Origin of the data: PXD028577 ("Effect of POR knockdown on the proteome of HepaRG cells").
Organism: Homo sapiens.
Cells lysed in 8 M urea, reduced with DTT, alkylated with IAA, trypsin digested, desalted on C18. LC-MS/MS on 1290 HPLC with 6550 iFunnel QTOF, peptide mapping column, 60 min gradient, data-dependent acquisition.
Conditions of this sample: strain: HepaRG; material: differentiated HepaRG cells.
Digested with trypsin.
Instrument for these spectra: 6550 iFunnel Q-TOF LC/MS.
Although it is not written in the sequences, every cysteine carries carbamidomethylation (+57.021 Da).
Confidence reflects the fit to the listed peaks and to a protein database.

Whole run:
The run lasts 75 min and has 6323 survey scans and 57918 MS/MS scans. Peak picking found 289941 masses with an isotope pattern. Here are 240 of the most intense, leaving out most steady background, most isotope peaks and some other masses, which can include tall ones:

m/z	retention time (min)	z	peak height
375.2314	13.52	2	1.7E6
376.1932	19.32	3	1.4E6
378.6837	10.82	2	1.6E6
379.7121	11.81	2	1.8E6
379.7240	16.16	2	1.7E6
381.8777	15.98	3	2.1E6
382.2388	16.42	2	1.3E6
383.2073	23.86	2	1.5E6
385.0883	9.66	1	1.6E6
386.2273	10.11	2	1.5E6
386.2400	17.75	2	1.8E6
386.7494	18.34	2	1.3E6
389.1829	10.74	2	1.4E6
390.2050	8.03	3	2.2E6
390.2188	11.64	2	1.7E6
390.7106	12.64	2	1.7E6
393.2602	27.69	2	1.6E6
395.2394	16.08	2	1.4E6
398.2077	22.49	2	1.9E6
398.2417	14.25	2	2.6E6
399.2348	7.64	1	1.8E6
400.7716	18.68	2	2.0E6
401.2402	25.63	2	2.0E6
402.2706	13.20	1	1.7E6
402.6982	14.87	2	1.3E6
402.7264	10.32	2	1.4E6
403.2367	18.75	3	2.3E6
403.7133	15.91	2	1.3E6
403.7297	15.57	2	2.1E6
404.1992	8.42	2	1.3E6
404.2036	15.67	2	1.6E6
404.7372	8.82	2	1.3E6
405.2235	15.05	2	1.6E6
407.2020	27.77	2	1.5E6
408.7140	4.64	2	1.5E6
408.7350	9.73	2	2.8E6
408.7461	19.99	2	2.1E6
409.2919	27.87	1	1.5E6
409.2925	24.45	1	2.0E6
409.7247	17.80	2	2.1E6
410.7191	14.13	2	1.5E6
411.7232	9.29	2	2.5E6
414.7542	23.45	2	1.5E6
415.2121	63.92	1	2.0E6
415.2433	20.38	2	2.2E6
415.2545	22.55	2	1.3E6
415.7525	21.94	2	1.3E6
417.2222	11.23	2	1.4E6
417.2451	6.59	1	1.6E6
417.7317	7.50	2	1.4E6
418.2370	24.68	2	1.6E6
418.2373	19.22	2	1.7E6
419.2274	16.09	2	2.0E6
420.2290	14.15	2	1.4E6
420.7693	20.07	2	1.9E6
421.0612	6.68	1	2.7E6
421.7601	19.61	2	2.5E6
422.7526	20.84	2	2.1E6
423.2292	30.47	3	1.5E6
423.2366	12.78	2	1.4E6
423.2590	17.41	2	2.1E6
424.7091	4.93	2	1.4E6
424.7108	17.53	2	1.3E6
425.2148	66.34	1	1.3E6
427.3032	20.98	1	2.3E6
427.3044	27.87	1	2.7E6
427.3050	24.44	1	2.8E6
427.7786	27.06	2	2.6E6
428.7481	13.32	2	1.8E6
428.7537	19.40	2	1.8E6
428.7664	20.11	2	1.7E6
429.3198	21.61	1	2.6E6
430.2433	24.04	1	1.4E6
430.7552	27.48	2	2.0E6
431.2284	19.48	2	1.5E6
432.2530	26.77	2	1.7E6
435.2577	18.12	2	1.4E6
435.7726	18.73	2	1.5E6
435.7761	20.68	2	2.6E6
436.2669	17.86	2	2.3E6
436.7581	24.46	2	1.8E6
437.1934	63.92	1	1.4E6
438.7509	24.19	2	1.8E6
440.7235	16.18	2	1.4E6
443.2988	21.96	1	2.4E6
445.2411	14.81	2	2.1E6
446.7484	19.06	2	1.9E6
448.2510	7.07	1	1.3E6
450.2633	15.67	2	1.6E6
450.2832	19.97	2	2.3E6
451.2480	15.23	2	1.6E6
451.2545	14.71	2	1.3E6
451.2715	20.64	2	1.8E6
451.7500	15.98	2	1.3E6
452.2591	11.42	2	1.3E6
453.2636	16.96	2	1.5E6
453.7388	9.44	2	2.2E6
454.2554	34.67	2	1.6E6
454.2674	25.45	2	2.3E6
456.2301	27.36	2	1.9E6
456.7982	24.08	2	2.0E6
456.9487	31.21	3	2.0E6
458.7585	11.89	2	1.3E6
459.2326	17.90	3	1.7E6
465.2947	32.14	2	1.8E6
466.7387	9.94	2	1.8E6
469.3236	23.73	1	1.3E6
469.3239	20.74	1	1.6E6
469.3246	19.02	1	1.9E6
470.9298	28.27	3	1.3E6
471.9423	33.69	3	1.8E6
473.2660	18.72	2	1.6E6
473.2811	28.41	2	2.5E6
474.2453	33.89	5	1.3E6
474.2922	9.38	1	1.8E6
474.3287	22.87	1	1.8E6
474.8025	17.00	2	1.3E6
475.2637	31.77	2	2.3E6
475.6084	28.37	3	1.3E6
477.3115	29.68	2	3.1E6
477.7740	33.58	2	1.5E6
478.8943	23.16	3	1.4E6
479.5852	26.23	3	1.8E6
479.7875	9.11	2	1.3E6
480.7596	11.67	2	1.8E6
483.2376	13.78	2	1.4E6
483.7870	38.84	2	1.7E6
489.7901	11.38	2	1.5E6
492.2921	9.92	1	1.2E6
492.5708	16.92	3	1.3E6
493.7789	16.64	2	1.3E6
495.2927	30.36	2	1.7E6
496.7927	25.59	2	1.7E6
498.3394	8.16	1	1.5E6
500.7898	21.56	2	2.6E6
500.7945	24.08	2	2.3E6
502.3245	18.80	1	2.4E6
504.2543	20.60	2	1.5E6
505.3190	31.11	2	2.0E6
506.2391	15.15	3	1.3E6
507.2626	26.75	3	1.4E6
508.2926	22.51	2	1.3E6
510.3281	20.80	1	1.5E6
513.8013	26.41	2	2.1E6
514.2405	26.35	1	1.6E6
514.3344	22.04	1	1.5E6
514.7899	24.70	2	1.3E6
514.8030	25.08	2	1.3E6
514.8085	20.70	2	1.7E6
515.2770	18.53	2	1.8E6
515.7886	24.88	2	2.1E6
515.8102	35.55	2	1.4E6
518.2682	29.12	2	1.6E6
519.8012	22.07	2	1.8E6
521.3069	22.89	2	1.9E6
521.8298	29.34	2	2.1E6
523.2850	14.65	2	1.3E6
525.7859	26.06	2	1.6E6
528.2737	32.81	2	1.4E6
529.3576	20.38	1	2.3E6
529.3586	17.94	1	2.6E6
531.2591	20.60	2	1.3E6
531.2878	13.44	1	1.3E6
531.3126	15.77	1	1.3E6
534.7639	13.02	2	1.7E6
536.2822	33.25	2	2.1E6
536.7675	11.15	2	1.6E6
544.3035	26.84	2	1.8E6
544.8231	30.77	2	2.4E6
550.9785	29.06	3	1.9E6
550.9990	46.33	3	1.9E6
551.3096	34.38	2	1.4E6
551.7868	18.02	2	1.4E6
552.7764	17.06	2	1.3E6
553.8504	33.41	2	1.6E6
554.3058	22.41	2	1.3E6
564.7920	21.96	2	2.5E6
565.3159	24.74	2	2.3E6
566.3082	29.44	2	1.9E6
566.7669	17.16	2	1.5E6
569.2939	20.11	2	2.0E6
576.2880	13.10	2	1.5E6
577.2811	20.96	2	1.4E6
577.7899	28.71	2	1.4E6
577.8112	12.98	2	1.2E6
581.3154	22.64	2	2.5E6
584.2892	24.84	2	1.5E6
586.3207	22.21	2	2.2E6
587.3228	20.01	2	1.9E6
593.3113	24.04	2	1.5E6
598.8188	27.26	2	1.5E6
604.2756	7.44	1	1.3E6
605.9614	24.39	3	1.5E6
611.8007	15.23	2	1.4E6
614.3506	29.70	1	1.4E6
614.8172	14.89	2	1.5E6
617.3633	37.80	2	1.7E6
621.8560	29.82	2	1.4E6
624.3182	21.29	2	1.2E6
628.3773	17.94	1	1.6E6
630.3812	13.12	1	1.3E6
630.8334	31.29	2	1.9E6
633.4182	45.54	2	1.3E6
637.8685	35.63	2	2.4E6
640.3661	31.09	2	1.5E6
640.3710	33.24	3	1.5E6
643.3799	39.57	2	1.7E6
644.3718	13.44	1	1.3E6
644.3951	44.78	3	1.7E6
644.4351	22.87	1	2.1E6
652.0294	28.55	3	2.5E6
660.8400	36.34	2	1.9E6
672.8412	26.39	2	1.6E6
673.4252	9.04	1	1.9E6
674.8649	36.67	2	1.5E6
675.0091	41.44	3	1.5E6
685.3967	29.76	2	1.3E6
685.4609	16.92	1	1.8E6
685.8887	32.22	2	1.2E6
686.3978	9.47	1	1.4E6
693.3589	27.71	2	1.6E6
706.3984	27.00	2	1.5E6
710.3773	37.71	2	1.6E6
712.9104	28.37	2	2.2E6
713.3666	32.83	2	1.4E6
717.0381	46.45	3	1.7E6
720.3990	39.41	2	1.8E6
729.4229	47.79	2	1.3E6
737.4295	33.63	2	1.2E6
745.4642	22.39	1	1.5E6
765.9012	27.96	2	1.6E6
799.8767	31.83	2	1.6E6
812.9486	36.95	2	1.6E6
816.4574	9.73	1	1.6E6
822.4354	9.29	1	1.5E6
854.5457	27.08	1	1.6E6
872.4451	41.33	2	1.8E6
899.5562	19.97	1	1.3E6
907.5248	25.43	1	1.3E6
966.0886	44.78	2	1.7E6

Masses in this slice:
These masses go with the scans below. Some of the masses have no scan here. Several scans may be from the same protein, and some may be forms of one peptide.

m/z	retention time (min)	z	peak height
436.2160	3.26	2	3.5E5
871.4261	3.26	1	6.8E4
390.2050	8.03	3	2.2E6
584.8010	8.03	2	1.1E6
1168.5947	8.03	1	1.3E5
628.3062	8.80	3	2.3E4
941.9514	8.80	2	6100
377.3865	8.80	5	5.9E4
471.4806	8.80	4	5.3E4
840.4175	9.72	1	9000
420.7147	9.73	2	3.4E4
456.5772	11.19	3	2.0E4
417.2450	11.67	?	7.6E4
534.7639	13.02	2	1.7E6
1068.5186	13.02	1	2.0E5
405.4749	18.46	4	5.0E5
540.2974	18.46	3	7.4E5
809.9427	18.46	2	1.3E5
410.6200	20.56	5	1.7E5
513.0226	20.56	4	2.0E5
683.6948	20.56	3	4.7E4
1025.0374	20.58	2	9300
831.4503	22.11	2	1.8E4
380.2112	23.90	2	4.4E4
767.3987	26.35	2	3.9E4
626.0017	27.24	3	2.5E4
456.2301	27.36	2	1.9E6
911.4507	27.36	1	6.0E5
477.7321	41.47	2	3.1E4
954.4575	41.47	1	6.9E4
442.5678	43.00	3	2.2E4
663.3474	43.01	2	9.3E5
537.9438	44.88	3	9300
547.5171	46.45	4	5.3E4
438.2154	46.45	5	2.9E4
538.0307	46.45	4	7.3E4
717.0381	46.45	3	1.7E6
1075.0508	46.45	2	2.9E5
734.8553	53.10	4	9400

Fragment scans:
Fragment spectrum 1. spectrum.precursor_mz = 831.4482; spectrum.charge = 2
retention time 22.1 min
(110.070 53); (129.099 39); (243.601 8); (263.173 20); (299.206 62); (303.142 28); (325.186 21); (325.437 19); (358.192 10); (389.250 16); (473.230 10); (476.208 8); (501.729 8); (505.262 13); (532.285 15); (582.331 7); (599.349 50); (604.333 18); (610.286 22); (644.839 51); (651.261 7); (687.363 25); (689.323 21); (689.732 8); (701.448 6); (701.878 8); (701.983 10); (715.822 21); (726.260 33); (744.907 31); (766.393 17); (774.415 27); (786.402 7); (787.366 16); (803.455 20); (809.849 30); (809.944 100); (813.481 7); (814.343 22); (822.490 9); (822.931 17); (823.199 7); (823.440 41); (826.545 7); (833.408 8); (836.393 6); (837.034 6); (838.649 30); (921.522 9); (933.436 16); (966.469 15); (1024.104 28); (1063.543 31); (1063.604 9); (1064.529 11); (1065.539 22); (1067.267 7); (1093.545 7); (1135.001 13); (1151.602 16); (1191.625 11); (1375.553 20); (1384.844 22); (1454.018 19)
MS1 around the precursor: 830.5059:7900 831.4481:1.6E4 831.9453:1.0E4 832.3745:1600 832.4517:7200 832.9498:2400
Peptide call: not identified

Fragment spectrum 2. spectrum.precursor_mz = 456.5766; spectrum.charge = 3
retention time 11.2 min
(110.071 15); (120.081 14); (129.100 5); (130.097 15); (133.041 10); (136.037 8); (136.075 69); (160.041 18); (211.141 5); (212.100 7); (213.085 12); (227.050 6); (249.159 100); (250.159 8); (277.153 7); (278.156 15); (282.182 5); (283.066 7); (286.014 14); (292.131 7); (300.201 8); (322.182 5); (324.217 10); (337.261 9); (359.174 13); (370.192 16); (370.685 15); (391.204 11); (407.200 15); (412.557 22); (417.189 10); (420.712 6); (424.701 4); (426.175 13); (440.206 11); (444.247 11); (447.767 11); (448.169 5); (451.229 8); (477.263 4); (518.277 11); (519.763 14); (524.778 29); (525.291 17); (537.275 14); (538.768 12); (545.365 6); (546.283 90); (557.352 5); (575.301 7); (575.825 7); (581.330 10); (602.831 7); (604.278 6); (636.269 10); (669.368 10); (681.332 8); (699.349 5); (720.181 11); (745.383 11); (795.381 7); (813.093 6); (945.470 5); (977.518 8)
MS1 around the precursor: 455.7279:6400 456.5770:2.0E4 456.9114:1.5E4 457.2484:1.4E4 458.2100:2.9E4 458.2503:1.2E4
Peptide call: unknown

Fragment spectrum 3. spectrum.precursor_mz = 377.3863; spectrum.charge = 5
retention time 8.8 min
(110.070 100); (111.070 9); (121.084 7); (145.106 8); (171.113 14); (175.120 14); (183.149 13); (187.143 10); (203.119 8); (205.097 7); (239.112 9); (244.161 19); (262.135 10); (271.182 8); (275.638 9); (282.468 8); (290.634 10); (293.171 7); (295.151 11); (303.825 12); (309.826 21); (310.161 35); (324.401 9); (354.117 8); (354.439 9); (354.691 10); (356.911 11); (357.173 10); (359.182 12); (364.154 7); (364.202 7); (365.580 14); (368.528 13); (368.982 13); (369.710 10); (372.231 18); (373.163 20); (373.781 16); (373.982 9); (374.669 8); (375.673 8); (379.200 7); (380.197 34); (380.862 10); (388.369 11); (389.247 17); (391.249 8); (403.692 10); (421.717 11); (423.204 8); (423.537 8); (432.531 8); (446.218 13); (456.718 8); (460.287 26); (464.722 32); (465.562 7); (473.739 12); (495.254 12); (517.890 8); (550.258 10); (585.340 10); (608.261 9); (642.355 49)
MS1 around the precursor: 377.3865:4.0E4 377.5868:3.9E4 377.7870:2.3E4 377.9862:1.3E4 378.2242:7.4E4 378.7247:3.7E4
Peptide call: THMTHHPISDHEATLR [90%]
Interpreted peaks: 110.070 imm(H) | 380.197 y10+++ | 464.722 y8++ | 460.287 y4+ | 373.163 b6++ | 372.231 y3-NH3+ | 389.247 y3+ | 373.781 precursor-H2O^5 | 175.120 y1+ | 550.258 int PISDH | 357.173 y15^5 | 354.691 y6-H2O++ | 373.982 precursor-NH3^5 | 608.261 b5+ | 239.112 b2+ | 271.182 y2-NH3+ | 364.154 b6-H2O++

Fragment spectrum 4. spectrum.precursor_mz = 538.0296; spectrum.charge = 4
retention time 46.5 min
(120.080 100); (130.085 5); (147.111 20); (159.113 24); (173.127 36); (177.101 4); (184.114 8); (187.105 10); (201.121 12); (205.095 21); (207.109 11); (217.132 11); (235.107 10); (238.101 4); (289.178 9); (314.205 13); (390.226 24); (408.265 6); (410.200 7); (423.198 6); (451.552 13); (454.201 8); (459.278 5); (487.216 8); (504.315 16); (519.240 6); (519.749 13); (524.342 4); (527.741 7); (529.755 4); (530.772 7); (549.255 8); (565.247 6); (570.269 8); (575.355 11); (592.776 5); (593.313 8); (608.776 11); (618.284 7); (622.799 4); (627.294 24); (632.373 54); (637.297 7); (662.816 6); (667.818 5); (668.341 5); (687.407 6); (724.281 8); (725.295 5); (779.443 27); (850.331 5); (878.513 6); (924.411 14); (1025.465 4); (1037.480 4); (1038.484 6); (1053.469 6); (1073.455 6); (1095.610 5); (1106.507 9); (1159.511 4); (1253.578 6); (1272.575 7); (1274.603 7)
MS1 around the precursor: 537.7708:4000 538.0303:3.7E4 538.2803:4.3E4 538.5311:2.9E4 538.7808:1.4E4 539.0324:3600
Peptide call: TVIGDHGDELFSVFGAPFLK [99%]
Interpreted peaks: 120.080 imm(F) | 632.373 y6+ | 173.127 a2+ | 779.443 y7+ | 390.226 y7++ | 627.294 b12-H2O++ | 159.113 int SV-CO | 205.095 int FG | 147.111 y1+ | 504.315 y4+ | 924.411 b9+ | 314.205 b3+ | 201.121 b2+ | 207.109 int FS-CO | 575.355 y5+ | 235.107 int FS | 187.105 int SV | 1253.578 b12-H2O+ | 878.513 y8+ | 423.198 int IGDH | 519.240 b10++ | 1038.484 b10+ isotope | 130.085 y1-NH3+ | 592.776 b11++ | 1037.480 b10+ | 177.101 int FG-CO

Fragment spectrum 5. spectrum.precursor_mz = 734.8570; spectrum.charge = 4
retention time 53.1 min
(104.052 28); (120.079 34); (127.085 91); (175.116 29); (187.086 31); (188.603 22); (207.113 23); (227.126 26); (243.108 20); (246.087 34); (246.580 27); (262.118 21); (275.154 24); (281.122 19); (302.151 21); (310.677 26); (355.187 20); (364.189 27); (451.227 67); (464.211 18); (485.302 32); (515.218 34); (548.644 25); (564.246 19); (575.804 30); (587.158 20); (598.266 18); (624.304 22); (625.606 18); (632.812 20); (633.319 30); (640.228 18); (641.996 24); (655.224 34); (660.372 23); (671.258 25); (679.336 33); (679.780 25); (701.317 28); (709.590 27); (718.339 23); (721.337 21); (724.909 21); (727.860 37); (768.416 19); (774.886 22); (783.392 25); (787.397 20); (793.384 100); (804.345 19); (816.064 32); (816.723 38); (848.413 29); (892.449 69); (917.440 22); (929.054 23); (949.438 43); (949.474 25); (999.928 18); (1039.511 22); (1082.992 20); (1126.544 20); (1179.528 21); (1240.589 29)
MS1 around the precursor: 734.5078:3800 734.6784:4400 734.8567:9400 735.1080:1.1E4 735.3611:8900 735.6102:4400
Peptide call: not identified

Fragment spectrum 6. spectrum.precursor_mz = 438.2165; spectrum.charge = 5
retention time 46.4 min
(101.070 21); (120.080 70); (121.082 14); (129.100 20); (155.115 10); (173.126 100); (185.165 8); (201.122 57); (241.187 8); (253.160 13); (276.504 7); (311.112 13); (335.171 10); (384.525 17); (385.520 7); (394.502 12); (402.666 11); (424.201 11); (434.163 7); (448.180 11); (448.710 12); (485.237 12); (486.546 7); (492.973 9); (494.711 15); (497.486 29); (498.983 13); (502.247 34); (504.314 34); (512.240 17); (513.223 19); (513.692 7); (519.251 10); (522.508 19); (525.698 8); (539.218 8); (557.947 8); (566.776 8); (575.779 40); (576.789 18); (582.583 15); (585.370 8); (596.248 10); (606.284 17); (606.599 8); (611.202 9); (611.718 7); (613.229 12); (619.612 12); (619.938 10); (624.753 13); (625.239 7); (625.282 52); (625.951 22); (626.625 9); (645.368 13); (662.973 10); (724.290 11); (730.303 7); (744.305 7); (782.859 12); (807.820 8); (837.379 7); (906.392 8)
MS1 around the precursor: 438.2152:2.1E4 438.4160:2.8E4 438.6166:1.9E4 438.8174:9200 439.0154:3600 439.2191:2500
Peptide call: no peptide assigned

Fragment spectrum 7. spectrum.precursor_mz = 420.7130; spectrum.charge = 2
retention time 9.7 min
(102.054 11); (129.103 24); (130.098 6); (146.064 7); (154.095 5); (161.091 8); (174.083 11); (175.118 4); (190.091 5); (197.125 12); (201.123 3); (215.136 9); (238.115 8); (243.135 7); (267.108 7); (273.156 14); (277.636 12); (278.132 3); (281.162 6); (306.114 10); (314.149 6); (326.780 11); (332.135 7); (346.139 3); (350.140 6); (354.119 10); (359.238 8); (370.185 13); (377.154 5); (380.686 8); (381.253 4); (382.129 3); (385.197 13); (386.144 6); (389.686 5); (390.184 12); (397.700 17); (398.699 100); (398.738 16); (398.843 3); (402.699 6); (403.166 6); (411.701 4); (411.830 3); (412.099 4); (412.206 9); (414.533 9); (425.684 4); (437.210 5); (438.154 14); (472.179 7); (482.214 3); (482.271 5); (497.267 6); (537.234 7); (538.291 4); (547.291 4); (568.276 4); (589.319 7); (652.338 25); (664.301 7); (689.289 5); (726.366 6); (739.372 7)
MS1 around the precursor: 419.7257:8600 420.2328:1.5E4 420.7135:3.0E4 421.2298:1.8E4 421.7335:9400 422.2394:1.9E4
Peptide call: TSNSYLR [90%]
Interpreted peaks: 652.338 y5+ | 370.185 y6++ | 412.206 precursor-NH3++ | 161.091 a2+ | 739.372 y6+ | 175.118 y1+ | 411.701 precursor-H2O++ | 538.291 y4+

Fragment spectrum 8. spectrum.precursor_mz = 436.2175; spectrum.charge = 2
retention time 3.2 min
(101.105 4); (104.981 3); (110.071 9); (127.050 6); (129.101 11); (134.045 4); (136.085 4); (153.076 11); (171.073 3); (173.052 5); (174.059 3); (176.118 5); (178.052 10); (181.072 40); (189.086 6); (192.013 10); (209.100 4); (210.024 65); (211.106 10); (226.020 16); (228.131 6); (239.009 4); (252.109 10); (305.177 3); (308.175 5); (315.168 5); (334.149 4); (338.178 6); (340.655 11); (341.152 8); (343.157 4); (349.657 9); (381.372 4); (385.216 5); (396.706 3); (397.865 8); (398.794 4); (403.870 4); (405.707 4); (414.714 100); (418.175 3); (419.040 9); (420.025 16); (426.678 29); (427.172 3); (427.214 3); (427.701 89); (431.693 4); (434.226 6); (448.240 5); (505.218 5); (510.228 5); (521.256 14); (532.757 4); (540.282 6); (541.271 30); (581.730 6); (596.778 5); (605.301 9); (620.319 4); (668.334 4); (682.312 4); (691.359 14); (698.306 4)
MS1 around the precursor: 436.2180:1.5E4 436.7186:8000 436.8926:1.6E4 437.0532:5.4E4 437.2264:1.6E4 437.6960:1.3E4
Peptide call: [Carbamyl]-HAVSEGTK [90%]
Interpreted peaks: 427.701 precursor-NH3++ | 181.072 b1+ | 521.256 y5+ | 691.359 y7+ | 129.101 y1-H2O+ | 153.076 a1+ | 252.109 b2+ | 110.071 imm(H) | 434.226 y4+ | 209.100 y4-NH3++ | 620.319 y6+ | 427.214 precursor-H2O++ | 305.177 y3+

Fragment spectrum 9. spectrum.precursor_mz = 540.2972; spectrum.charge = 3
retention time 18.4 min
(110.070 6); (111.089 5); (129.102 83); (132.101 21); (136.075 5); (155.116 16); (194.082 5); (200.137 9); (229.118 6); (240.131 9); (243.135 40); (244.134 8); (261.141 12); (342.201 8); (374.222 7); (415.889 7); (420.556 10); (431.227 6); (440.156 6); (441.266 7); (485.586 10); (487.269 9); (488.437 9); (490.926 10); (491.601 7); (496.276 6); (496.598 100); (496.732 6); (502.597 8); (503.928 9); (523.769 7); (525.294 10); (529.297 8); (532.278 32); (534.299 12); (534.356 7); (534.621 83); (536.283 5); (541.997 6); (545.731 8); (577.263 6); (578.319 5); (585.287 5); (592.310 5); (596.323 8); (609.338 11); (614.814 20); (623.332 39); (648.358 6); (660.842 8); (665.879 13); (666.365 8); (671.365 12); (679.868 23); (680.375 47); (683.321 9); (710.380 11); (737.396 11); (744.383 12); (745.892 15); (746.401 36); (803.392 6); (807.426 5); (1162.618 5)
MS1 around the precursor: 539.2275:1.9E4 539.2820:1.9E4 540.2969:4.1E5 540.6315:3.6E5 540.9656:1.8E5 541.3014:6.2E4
Peptide call: KAVEKPPQTEHIEL [99%]
Interpreted peaks: 534.621 precursor-NH3+++ | 243.135 y2-H2O+ | 623.332 b11++ | 532.278 y9++ | 679.868 b12++ | 132.101 y1+ | 614.814 b11-NH3++ | 745.892 y13++ | 261.141 y2+ | 534.299 precursor-H2O+++ | 671.365 b12-NH3++ | 744.383 b13++ | 710.380 y12++ | 737.396 y13-NH3++ | 200.137 b2+ | 660.842 y11++ | 596.323 y10++ | 374.222 y3+ | 523.769 y9-NH3++ | 229.118 int VE | 110.070 imm(H)

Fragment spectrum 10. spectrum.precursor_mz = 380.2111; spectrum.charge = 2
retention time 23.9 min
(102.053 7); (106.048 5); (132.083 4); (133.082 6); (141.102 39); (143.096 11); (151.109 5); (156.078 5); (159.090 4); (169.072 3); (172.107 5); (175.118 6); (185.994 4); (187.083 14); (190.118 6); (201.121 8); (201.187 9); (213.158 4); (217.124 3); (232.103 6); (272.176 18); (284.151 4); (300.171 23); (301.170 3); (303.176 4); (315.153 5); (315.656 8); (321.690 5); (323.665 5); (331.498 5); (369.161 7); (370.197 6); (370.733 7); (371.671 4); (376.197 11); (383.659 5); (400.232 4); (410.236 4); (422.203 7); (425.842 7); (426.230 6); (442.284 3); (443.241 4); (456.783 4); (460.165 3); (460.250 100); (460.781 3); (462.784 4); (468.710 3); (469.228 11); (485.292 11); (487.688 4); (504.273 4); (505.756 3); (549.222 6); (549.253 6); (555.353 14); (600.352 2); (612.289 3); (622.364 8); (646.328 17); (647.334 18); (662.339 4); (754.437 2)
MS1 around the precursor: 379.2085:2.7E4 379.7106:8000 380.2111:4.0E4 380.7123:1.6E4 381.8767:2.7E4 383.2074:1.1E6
Peptide call: GNKTSPR [50%]
Interpreted peaks: 460.250 y4+ | 300.171 b3+ | 272.176 y2+ | 175.118 y1+ | 284.151 b6-H2O++

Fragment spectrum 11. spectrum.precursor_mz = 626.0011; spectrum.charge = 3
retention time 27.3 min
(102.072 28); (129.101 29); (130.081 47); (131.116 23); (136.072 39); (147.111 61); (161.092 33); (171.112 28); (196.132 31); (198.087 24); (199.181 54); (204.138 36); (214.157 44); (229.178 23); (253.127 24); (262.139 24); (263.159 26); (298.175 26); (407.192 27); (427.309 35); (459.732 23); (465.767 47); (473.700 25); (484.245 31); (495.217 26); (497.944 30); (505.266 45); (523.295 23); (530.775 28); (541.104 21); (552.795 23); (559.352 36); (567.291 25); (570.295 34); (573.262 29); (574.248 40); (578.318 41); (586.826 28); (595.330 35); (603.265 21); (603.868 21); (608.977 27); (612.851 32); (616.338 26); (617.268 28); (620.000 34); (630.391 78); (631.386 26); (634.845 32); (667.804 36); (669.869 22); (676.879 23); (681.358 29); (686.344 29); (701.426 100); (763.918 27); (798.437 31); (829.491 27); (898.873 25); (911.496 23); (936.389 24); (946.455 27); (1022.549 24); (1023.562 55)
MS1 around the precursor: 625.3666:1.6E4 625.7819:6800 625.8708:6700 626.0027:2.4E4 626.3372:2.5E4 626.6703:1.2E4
Peptide call: EGYLQIGANTQAAQK[Carbamyl]LK [40%]
Interpreted peaks: 701.426 y6+ | 630.391 y5+ | 147.111 y1+ | 465.767 y8++ | 574.248 b5-NH3+ | 136.072 imm(Y) | 559.352 y4+ | 620.000 precursor-H2O+++ | 634.845 y12-NH3++ | 129.101 y1-H2O+ | 573.262 b5-H2O+ | 686.344 b6-H2O+ | 586.826 y11++ | 829.491 y7+ | 763.918 y14++ | 946.455 b9+

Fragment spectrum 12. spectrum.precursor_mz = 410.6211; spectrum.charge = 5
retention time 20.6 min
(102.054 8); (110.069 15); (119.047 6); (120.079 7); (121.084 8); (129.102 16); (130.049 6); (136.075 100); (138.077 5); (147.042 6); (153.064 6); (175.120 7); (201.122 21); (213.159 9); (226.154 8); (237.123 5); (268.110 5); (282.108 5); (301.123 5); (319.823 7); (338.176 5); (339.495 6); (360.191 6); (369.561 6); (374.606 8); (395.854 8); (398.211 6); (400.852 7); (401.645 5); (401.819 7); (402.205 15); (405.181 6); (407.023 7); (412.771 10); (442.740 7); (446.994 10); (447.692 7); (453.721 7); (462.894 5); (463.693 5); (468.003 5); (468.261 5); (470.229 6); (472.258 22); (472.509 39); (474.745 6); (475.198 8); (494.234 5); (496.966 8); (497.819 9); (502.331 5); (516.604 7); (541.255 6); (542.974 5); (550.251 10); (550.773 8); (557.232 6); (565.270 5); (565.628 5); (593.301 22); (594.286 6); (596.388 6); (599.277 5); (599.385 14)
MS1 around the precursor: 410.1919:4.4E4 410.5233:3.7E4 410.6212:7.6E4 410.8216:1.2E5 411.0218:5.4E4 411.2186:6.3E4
Peptide call: YTCHVQHEGLPKPLTLR [90%]
Interpreted peaks: 136.075 imm(Y) | 110.069 imm(H) | 599.385 y5+ | 412.771 y7++ | 497.819 y9++ | 102.054 imm(E) | 407.023 precursor-H2O^5 | 175.120 y1+ | 502.331 y4+ | 237.123 a2+ | 463.693 b7++ | 494.234 int VQHE

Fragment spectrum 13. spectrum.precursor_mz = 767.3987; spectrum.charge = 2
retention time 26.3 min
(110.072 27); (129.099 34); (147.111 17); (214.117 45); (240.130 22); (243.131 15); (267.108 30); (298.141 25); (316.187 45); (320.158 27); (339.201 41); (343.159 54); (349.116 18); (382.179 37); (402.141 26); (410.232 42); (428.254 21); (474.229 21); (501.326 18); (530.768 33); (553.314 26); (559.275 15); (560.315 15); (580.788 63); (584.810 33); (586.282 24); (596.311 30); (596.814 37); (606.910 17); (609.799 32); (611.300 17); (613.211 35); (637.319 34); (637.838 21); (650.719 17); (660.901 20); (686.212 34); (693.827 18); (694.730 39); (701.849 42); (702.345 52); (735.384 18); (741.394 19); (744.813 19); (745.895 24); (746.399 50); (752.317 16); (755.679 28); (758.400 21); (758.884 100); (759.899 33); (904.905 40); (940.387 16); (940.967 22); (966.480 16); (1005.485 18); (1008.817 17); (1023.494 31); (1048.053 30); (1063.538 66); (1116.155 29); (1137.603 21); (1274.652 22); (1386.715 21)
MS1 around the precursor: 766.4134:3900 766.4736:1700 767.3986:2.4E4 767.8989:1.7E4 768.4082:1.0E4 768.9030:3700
Compared with scan 9, this peptide measures about 85.09 Da lighter. Shared peaks include scan 9's y10++. Shifted by that mass, divided by the ion's charge: that scan's b11++ to 580.788 (b10++ here), b12++ to 637.319 (b11++ here), b13++ to 701.849 (b12++ here).
Peptide call: [Carbamyl]-AVEKPPQTEHIEL [80%]
Interpreted peaks: 758.884 precursor-NH3++ | 1063.538 y9+ | 580.788 b10++ | 343.159 b3+ | 702.345 b12++ isotope | 214.117 b2+ | 701.849 b12++ | 596.814 y10++ isotope | 637.319 b11++ | 1023.494 b9+ | 596.311 y10++ | 110.072 imm(H) | 758.400 precursor-H2O++ | 1005.485 b9-H2O+ | 966.480 y8+ | 243.131 y2-H2O+

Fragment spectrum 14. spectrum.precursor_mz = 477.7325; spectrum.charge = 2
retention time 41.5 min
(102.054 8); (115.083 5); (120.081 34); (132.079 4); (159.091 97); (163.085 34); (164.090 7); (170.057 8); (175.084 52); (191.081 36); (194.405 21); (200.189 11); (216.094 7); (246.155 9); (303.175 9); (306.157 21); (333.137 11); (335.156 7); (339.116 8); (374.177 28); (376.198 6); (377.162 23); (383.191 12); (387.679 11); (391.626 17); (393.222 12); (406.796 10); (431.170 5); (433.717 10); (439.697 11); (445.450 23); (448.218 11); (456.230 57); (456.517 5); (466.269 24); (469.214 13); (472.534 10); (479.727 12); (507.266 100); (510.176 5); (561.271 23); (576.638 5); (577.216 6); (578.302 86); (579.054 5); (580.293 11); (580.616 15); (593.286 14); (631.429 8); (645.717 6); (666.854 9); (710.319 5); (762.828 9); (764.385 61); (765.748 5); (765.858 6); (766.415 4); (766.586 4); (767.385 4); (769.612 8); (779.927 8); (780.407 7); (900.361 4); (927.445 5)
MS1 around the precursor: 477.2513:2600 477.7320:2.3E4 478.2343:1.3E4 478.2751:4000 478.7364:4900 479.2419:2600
Peptide call: [Carbamyl]-FWANFAR [90%]
Interpreted peaks: 507.266 y4+ | 159.091 imm(W) | 578.302 y5+ | 764.385 y6+ | 191.081 b1+ | 120.081 imm(F) | 163.085 a1+ | 374.177 y6-NH3++ | 377.162 b2+ | 561.271 y5-NH3+ | 469.214 precursor-NH3++ | 393.222 y3+ | 246.155 y2+ | 164.090 a1+ isotope | 376.198 y3-NH3+

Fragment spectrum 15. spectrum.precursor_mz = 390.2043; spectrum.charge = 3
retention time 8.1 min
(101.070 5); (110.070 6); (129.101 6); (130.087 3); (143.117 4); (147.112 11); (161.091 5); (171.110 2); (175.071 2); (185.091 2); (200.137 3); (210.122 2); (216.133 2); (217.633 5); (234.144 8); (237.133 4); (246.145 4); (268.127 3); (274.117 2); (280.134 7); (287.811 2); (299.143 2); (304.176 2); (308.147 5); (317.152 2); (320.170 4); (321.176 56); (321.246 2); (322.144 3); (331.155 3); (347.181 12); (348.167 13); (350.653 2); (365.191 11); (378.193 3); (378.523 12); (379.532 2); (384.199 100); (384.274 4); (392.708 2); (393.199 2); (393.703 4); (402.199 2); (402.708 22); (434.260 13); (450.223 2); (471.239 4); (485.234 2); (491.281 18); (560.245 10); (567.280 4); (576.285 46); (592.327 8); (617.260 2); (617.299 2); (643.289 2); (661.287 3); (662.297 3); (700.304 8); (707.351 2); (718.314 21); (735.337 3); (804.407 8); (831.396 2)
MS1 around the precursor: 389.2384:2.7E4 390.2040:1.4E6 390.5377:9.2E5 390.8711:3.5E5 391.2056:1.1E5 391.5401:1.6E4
Peptide call: QVHPDTGISSK [99%]
Interpreted peaks: 384.199 precursor-H2O+++ | 321.176 y3+ | 402.708 y8++ | 718.314 b7-NH3+ | 491.281 y5+ | 348.167 b3-NH3+ | 434.260 y4+ | 347.181 b3-H2O+ | 147.112 y1+ | 365.191 b3+ | 560.245 b5-NH3+ | 804.407 y8+ | 234.144 y2+ | 592.327 y6+ | 280.134 b5-H2O++ | 110.070 imm(H) | 129.101 y1-H2O+ | 101.070 a1+ | 161.091 y3++ | 217.633 y4++ | 471.239 y9++ | 237.133 int VH | 143.117 int GI-CO | 246.145 y5++ | 393.703 y8-H2O++ | 735.337 b7+ | 130.087 y1-NH3+ | 200.137 a2+ | 661.287 b6-NH3+ | 210.122 b2-H2O+ | 216.133 y2-H2O+ | 175.071 int SS | 707.351 y7+ | 171.110 int GI | 831.396 b8-NH3+

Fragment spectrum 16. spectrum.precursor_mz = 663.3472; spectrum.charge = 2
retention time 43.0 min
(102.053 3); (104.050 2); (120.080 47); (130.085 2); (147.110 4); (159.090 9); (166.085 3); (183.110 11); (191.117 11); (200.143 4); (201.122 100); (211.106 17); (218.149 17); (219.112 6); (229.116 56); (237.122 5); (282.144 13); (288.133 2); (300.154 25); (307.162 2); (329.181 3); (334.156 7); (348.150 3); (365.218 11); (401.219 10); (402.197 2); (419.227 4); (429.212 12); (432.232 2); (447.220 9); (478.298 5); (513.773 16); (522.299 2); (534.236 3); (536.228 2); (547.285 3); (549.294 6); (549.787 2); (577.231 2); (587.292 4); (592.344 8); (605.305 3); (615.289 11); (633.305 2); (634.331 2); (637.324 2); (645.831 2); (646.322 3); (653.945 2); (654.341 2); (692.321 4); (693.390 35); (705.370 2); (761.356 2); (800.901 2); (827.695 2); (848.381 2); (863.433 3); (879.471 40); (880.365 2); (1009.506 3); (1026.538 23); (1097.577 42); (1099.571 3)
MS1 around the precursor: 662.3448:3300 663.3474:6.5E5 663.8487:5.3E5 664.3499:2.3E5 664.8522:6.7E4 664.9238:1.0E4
Peptide call: EVAFWTNLFAK [99%]
Interpreted peaks: 201.122 a2+ | 229.116 b2+ | 120.080 imm(F) | 1097.577 y9+ | 879.471 y7+ | 693.390 y6+ | 300.154 b3+ | 1026.538 y8+ | 218.149 y2+ | 211.106 b2-H2O+ | 513.773 y8++ | 282.144 b3-H2O+ | 429.212 b4-H2O+ | 615.289 b5-H2O+ | 365.218 y3+ | 191.117 int AF-CO | 159.090 imm(W) | 447.220 b4+ | 592.344 y5+ | 334.156 int FW | 219.112 int AF | 549.294 y9++ | 478.298 y4+ | 419.227 a4+ | 147.110 y1+ | 1009.506 y8-NH3+ | 605.305 a5+ | 102.053 a1+ | 329.181 int TNL | 130.085 y1-NH3+ | 654.341 precursor-H2O++ | 848.381 b7+ | 633.305 b5+ | 288.133 int WT

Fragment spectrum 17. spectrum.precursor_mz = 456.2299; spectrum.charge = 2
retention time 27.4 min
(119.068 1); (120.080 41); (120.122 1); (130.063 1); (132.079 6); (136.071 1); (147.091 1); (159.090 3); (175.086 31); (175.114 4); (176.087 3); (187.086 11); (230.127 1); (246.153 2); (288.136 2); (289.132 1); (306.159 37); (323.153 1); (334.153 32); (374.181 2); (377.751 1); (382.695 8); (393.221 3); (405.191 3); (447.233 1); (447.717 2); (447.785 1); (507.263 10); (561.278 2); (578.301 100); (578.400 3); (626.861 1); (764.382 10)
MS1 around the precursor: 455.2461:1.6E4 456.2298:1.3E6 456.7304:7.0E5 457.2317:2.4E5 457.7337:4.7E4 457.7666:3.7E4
Against scan 14, the neutral mass is about 43.01 Da lighter. Shared peaks include that scan's y2+, y3+, y4+, y5+ and y6+. Moved by the same mass: that scan's b2+ to 334.153.
Peptide call: FWANFAR [99%]
Interpreted peaks: 578.301 y5+ | 120.080 imm(F) | 306.159 a2+ | 334.153 b2+ | 764.382 y6+ | 507.263 y4+ | 382.695 y6++ | 159.090 imm(W) | 393.221 y3+ | 405.191 b3+ | 561.278 y5-NH3+ | 447.717 precursor-NH3++ | 374.181 y6-NH3++ | 246.153 y2+

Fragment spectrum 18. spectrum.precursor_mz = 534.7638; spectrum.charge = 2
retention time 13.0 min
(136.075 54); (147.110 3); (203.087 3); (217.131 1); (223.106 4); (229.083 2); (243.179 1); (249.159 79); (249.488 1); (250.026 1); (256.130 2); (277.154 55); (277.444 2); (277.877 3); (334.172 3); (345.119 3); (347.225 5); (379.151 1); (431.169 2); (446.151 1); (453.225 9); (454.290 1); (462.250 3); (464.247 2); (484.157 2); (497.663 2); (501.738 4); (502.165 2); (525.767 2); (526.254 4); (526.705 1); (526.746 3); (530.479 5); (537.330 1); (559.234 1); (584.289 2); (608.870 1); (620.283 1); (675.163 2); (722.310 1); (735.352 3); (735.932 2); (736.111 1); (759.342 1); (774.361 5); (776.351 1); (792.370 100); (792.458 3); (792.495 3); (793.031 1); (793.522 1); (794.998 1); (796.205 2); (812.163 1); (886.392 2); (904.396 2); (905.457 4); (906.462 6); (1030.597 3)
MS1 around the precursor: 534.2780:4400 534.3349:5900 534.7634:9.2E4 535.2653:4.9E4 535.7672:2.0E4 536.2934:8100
Peptide call: YLGGTDDTVK [99%]
Interpreted peaks: 792.370 y8+ | 249.159 a2+ | 277.154 b2+ | 136.075 imm(Y) | 453.225 y9++ | 347.225 y3+ | 774.361 y8-H2O+ | 526.254 precursor-NH3++ | 905.457 y9+ | 462.250 y4+ | 334.172 b3+ | 147.110 y1+ | 735.352 y7+ | 525.767 precursor-H2O++ | 904.396 b9-H2O+ | 722.310 b7+

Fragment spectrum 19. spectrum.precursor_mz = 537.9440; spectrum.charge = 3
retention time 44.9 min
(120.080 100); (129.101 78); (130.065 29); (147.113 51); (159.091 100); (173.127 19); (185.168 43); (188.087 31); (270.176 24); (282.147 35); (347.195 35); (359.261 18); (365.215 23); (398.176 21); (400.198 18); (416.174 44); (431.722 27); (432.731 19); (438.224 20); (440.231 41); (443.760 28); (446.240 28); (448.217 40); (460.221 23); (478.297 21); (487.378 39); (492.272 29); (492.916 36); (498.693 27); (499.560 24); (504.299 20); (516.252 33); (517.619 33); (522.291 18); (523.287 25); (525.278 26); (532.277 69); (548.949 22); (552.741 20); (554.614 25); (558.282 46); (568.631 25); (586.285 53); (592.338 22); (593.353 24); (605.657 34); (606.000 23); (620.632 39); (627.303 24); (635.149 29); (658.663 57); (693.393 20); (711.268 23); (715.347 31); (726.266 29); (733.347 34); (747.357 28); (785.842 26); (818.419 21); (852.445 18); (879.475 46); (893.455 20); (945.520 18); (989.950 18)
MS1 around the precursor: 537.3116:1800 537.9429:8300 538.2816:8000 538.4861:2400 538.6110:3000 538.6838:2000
Against scan 16, this peptide measures about 286.13 Da heavier. The peaks in common include that scan's y1+, y3+, y4+, y5+, y6+ and y7+. Moved by the same mass: scan 16's b3+ to 586.285 (b5+ here), b4+ to 733.347 (b6+ here).
Peptide call: [Carbamyl]-DKEVAFWTNLFAK [70%]; DK[Carbamyl]EVAFWTNLFAK [15%]
Interpreted peaks, taking the likeliest candidate: 159.091 imm(W) | 120.080 imm(F) | 129.101 y1-H2O+ | 532.277 precursor-NH3+++ | 586.285 b5+ | 147.113 y1+ | 879.475 y7+ | 558.282 a5+ | 416.174 b3+ | 440.231 y7++ | 347.195 y6++ | 733.347 b6+ | 715.347 b6-H2O+ | 446.240 int NLFA | 431.722 y7-NH3++ | 365.215 y3+ | 460.221 b7++ | 592.338 y5+ | 478.297 y4+ | 693.393 y6+

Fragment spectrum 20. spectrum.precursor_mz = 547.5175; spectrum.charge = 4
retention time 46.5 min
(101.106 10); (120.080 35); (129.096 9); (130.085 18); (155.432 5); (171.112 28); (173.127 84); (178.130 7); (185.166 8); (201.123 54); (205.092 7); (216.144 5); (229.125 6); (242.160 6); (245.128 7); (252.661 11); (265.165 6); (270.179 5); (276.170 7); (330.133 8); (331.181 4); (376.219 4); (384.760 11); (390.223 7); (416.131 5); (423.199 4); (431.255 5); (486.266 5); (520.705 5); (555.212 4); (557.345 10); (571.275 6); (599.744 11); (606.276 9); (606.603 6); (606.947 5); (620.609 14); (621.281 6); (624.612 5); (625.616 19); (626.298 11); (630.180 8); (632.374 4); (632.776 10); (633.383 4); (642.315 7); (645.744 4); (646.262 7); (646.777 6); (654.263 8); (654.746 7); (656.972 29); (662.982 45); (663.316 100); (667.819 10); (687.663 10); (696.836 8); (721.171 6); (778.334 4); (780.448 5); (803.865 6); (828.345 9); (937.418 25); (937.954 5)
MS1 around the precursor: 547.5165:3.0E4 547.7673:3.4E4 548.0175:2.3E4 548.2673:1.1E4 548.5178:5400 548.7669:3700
Peptide call: TVIGDHGDELFSVFGAPFLK, carrying a calcium ion in place of two protons (+37.947 Da) at an undetermined site [35%]
Interpreted peaks: 663.316 y18+++ isotope | 173.127 a2+ | 201.123 b2+ | 662.982 y18+++ | 120.080 imm(F) | 937.418 y17++ | 130.085 y1-NH3+ | 252.661 y4++ | 101.106 imm(K) | 606.276 y16+++ | 696.836 y12++ | 646.262 b12-H2O++ | 390.223 y7++ | 270.179 int VIG | 423.199 int IGDH | 632.374 y6+ | 778.334 b14++

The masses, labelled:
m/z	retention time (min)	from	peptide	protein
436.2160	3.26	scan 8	[Carbamyl]-HAVSEGTK	H2BC5 (or a close relative)
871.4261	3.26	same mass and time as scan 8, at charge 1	[Carbamyl]-HAVSEGTK	H2BC5 (or a close relative)
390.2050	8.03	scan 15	QVHPDTGISSK	H2BC5 (or a close relative)
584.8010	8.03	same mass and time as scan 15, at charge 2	QVHPDTGISSK	H2BC5 (or a close relative)
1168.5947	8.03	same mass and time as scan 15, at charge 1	QVHPDTGISSK	H2BC5 (or a close relative)
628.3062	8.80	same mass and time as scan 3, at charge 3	THMTHHPISDHEATLR	HLA-A (or a close relative)
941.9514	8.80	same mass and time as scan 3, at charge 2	THMTHHPISDHEATLR	HLA-A (or a close relative)
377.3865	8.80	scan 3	THMTHHPISDHEATLR	HLA-A (or a close relative)
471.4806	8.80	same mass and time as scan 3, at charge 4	THMTHHPISDHEATLR	HLA-A (or a close relative)
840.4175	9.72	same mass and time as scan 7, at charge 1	TSNSYLR	AP1G1
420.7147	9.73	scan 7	TSNSYLR	AP1G1
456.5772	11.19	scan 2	unlabelled	-
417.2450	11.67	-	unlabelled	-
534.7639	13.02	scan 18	YLGGTDDTVK	CES1
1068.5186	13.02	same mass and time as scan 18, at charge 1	YLGGTDDTVK	CES1
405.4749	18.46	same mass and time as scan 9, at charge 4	KAVEKPPQTEHIEL	CES1
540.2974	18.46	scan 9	KAVEKPPQTEHIEL	CES1
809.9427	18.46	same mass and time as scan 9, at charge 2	KAVEKPPQTEHIEL	CES1
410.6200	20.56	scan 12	YTCHVQHEGLPKPLTLR	HLA-A (or a close relative)
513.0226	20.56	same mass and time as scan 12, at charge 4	YTCHVQHEGLPKPLTLR	HLA-A (or a close relative)
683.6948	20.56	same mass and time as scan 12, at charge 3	YTCHVQHEGLPKPLTLR	HLA-A (or a close relative)
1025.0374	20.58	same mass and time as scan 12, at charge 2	YTCHVQHEGLPKPLTLR	HLA-A (or a close relative)
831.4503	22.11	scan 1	unlabelled	-
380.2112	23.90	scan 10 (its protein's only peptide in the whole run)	GNKTSPR (only a guess)	NAIP, if the peptide is right (rests on one peptide)
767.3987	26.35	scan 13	[Carbamyl]-AVEKPPQTEHIEL (uncertain)	CES1, if the peptide is right
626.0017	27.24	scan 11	EGYLQIGANTQAAQK[Carbamyl]LK (only a guess)	CES1, if the peptide is right
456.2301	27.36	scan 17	FWANFAR	CES1
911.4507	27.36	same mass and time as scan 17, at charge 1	FWANFAR	CES1
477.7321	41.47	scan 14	[Carbamyl]-FWANFAR	CES1
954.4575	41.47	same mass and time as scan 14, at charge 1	[Carbamyl]-FWANFAR	CES1
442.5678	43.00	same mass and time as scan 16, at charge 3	EVAFWTNLFAK	CES1
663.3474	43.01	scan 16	EVAFWTNLFAK	CES1
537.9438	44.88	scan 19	[Carbamyl]-DKEVAFWTNLFAK (site uncertain)	CES1
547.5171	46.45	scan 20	TVIGDHGDELFSVFGAPFLK + a calcium ion in place of two protons (+37.947 Da) (site open) (only a guess)	CES1, if the peptide is right
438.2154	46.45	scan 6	unlabelled	-
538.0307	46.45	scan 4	TVIGDHGDELFSVFGAPFLK	CES1
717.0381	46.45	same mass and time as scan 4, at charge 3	TVIGDHGDELFSVFGAPFLK	CES1
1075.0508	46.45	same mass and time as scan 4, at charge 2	TVIGDHGDELFSVFGAPFLK	CES1
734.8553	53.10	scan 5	unlabelled	-

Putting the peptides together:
- Scans 3 and 12: 2 peptides of HLA class I histocompatibility antigen, A alpha chain (HLA-A, P04439). These scans cover residues 211-226 and 281-297 of its 365 residues. Each could also come from a close relative.
- Scans 4, 9, 14, 16, 17, 18 and 19: 6 peptides of Liver carboxylesterase 1 (CES1, P23141). These scans cover residues 403-412, 463-482, 499-505 and 541-567 of its 567 residues. Scans 11, 13 and 20 may belong here too.
- Scans 8 and 15: 2 peptides of Histone H2B type 1-D (H2BC5, P58876). These scans cover residues 48-58 and 110-117 of its 126 residues. Each could also come from a close relative.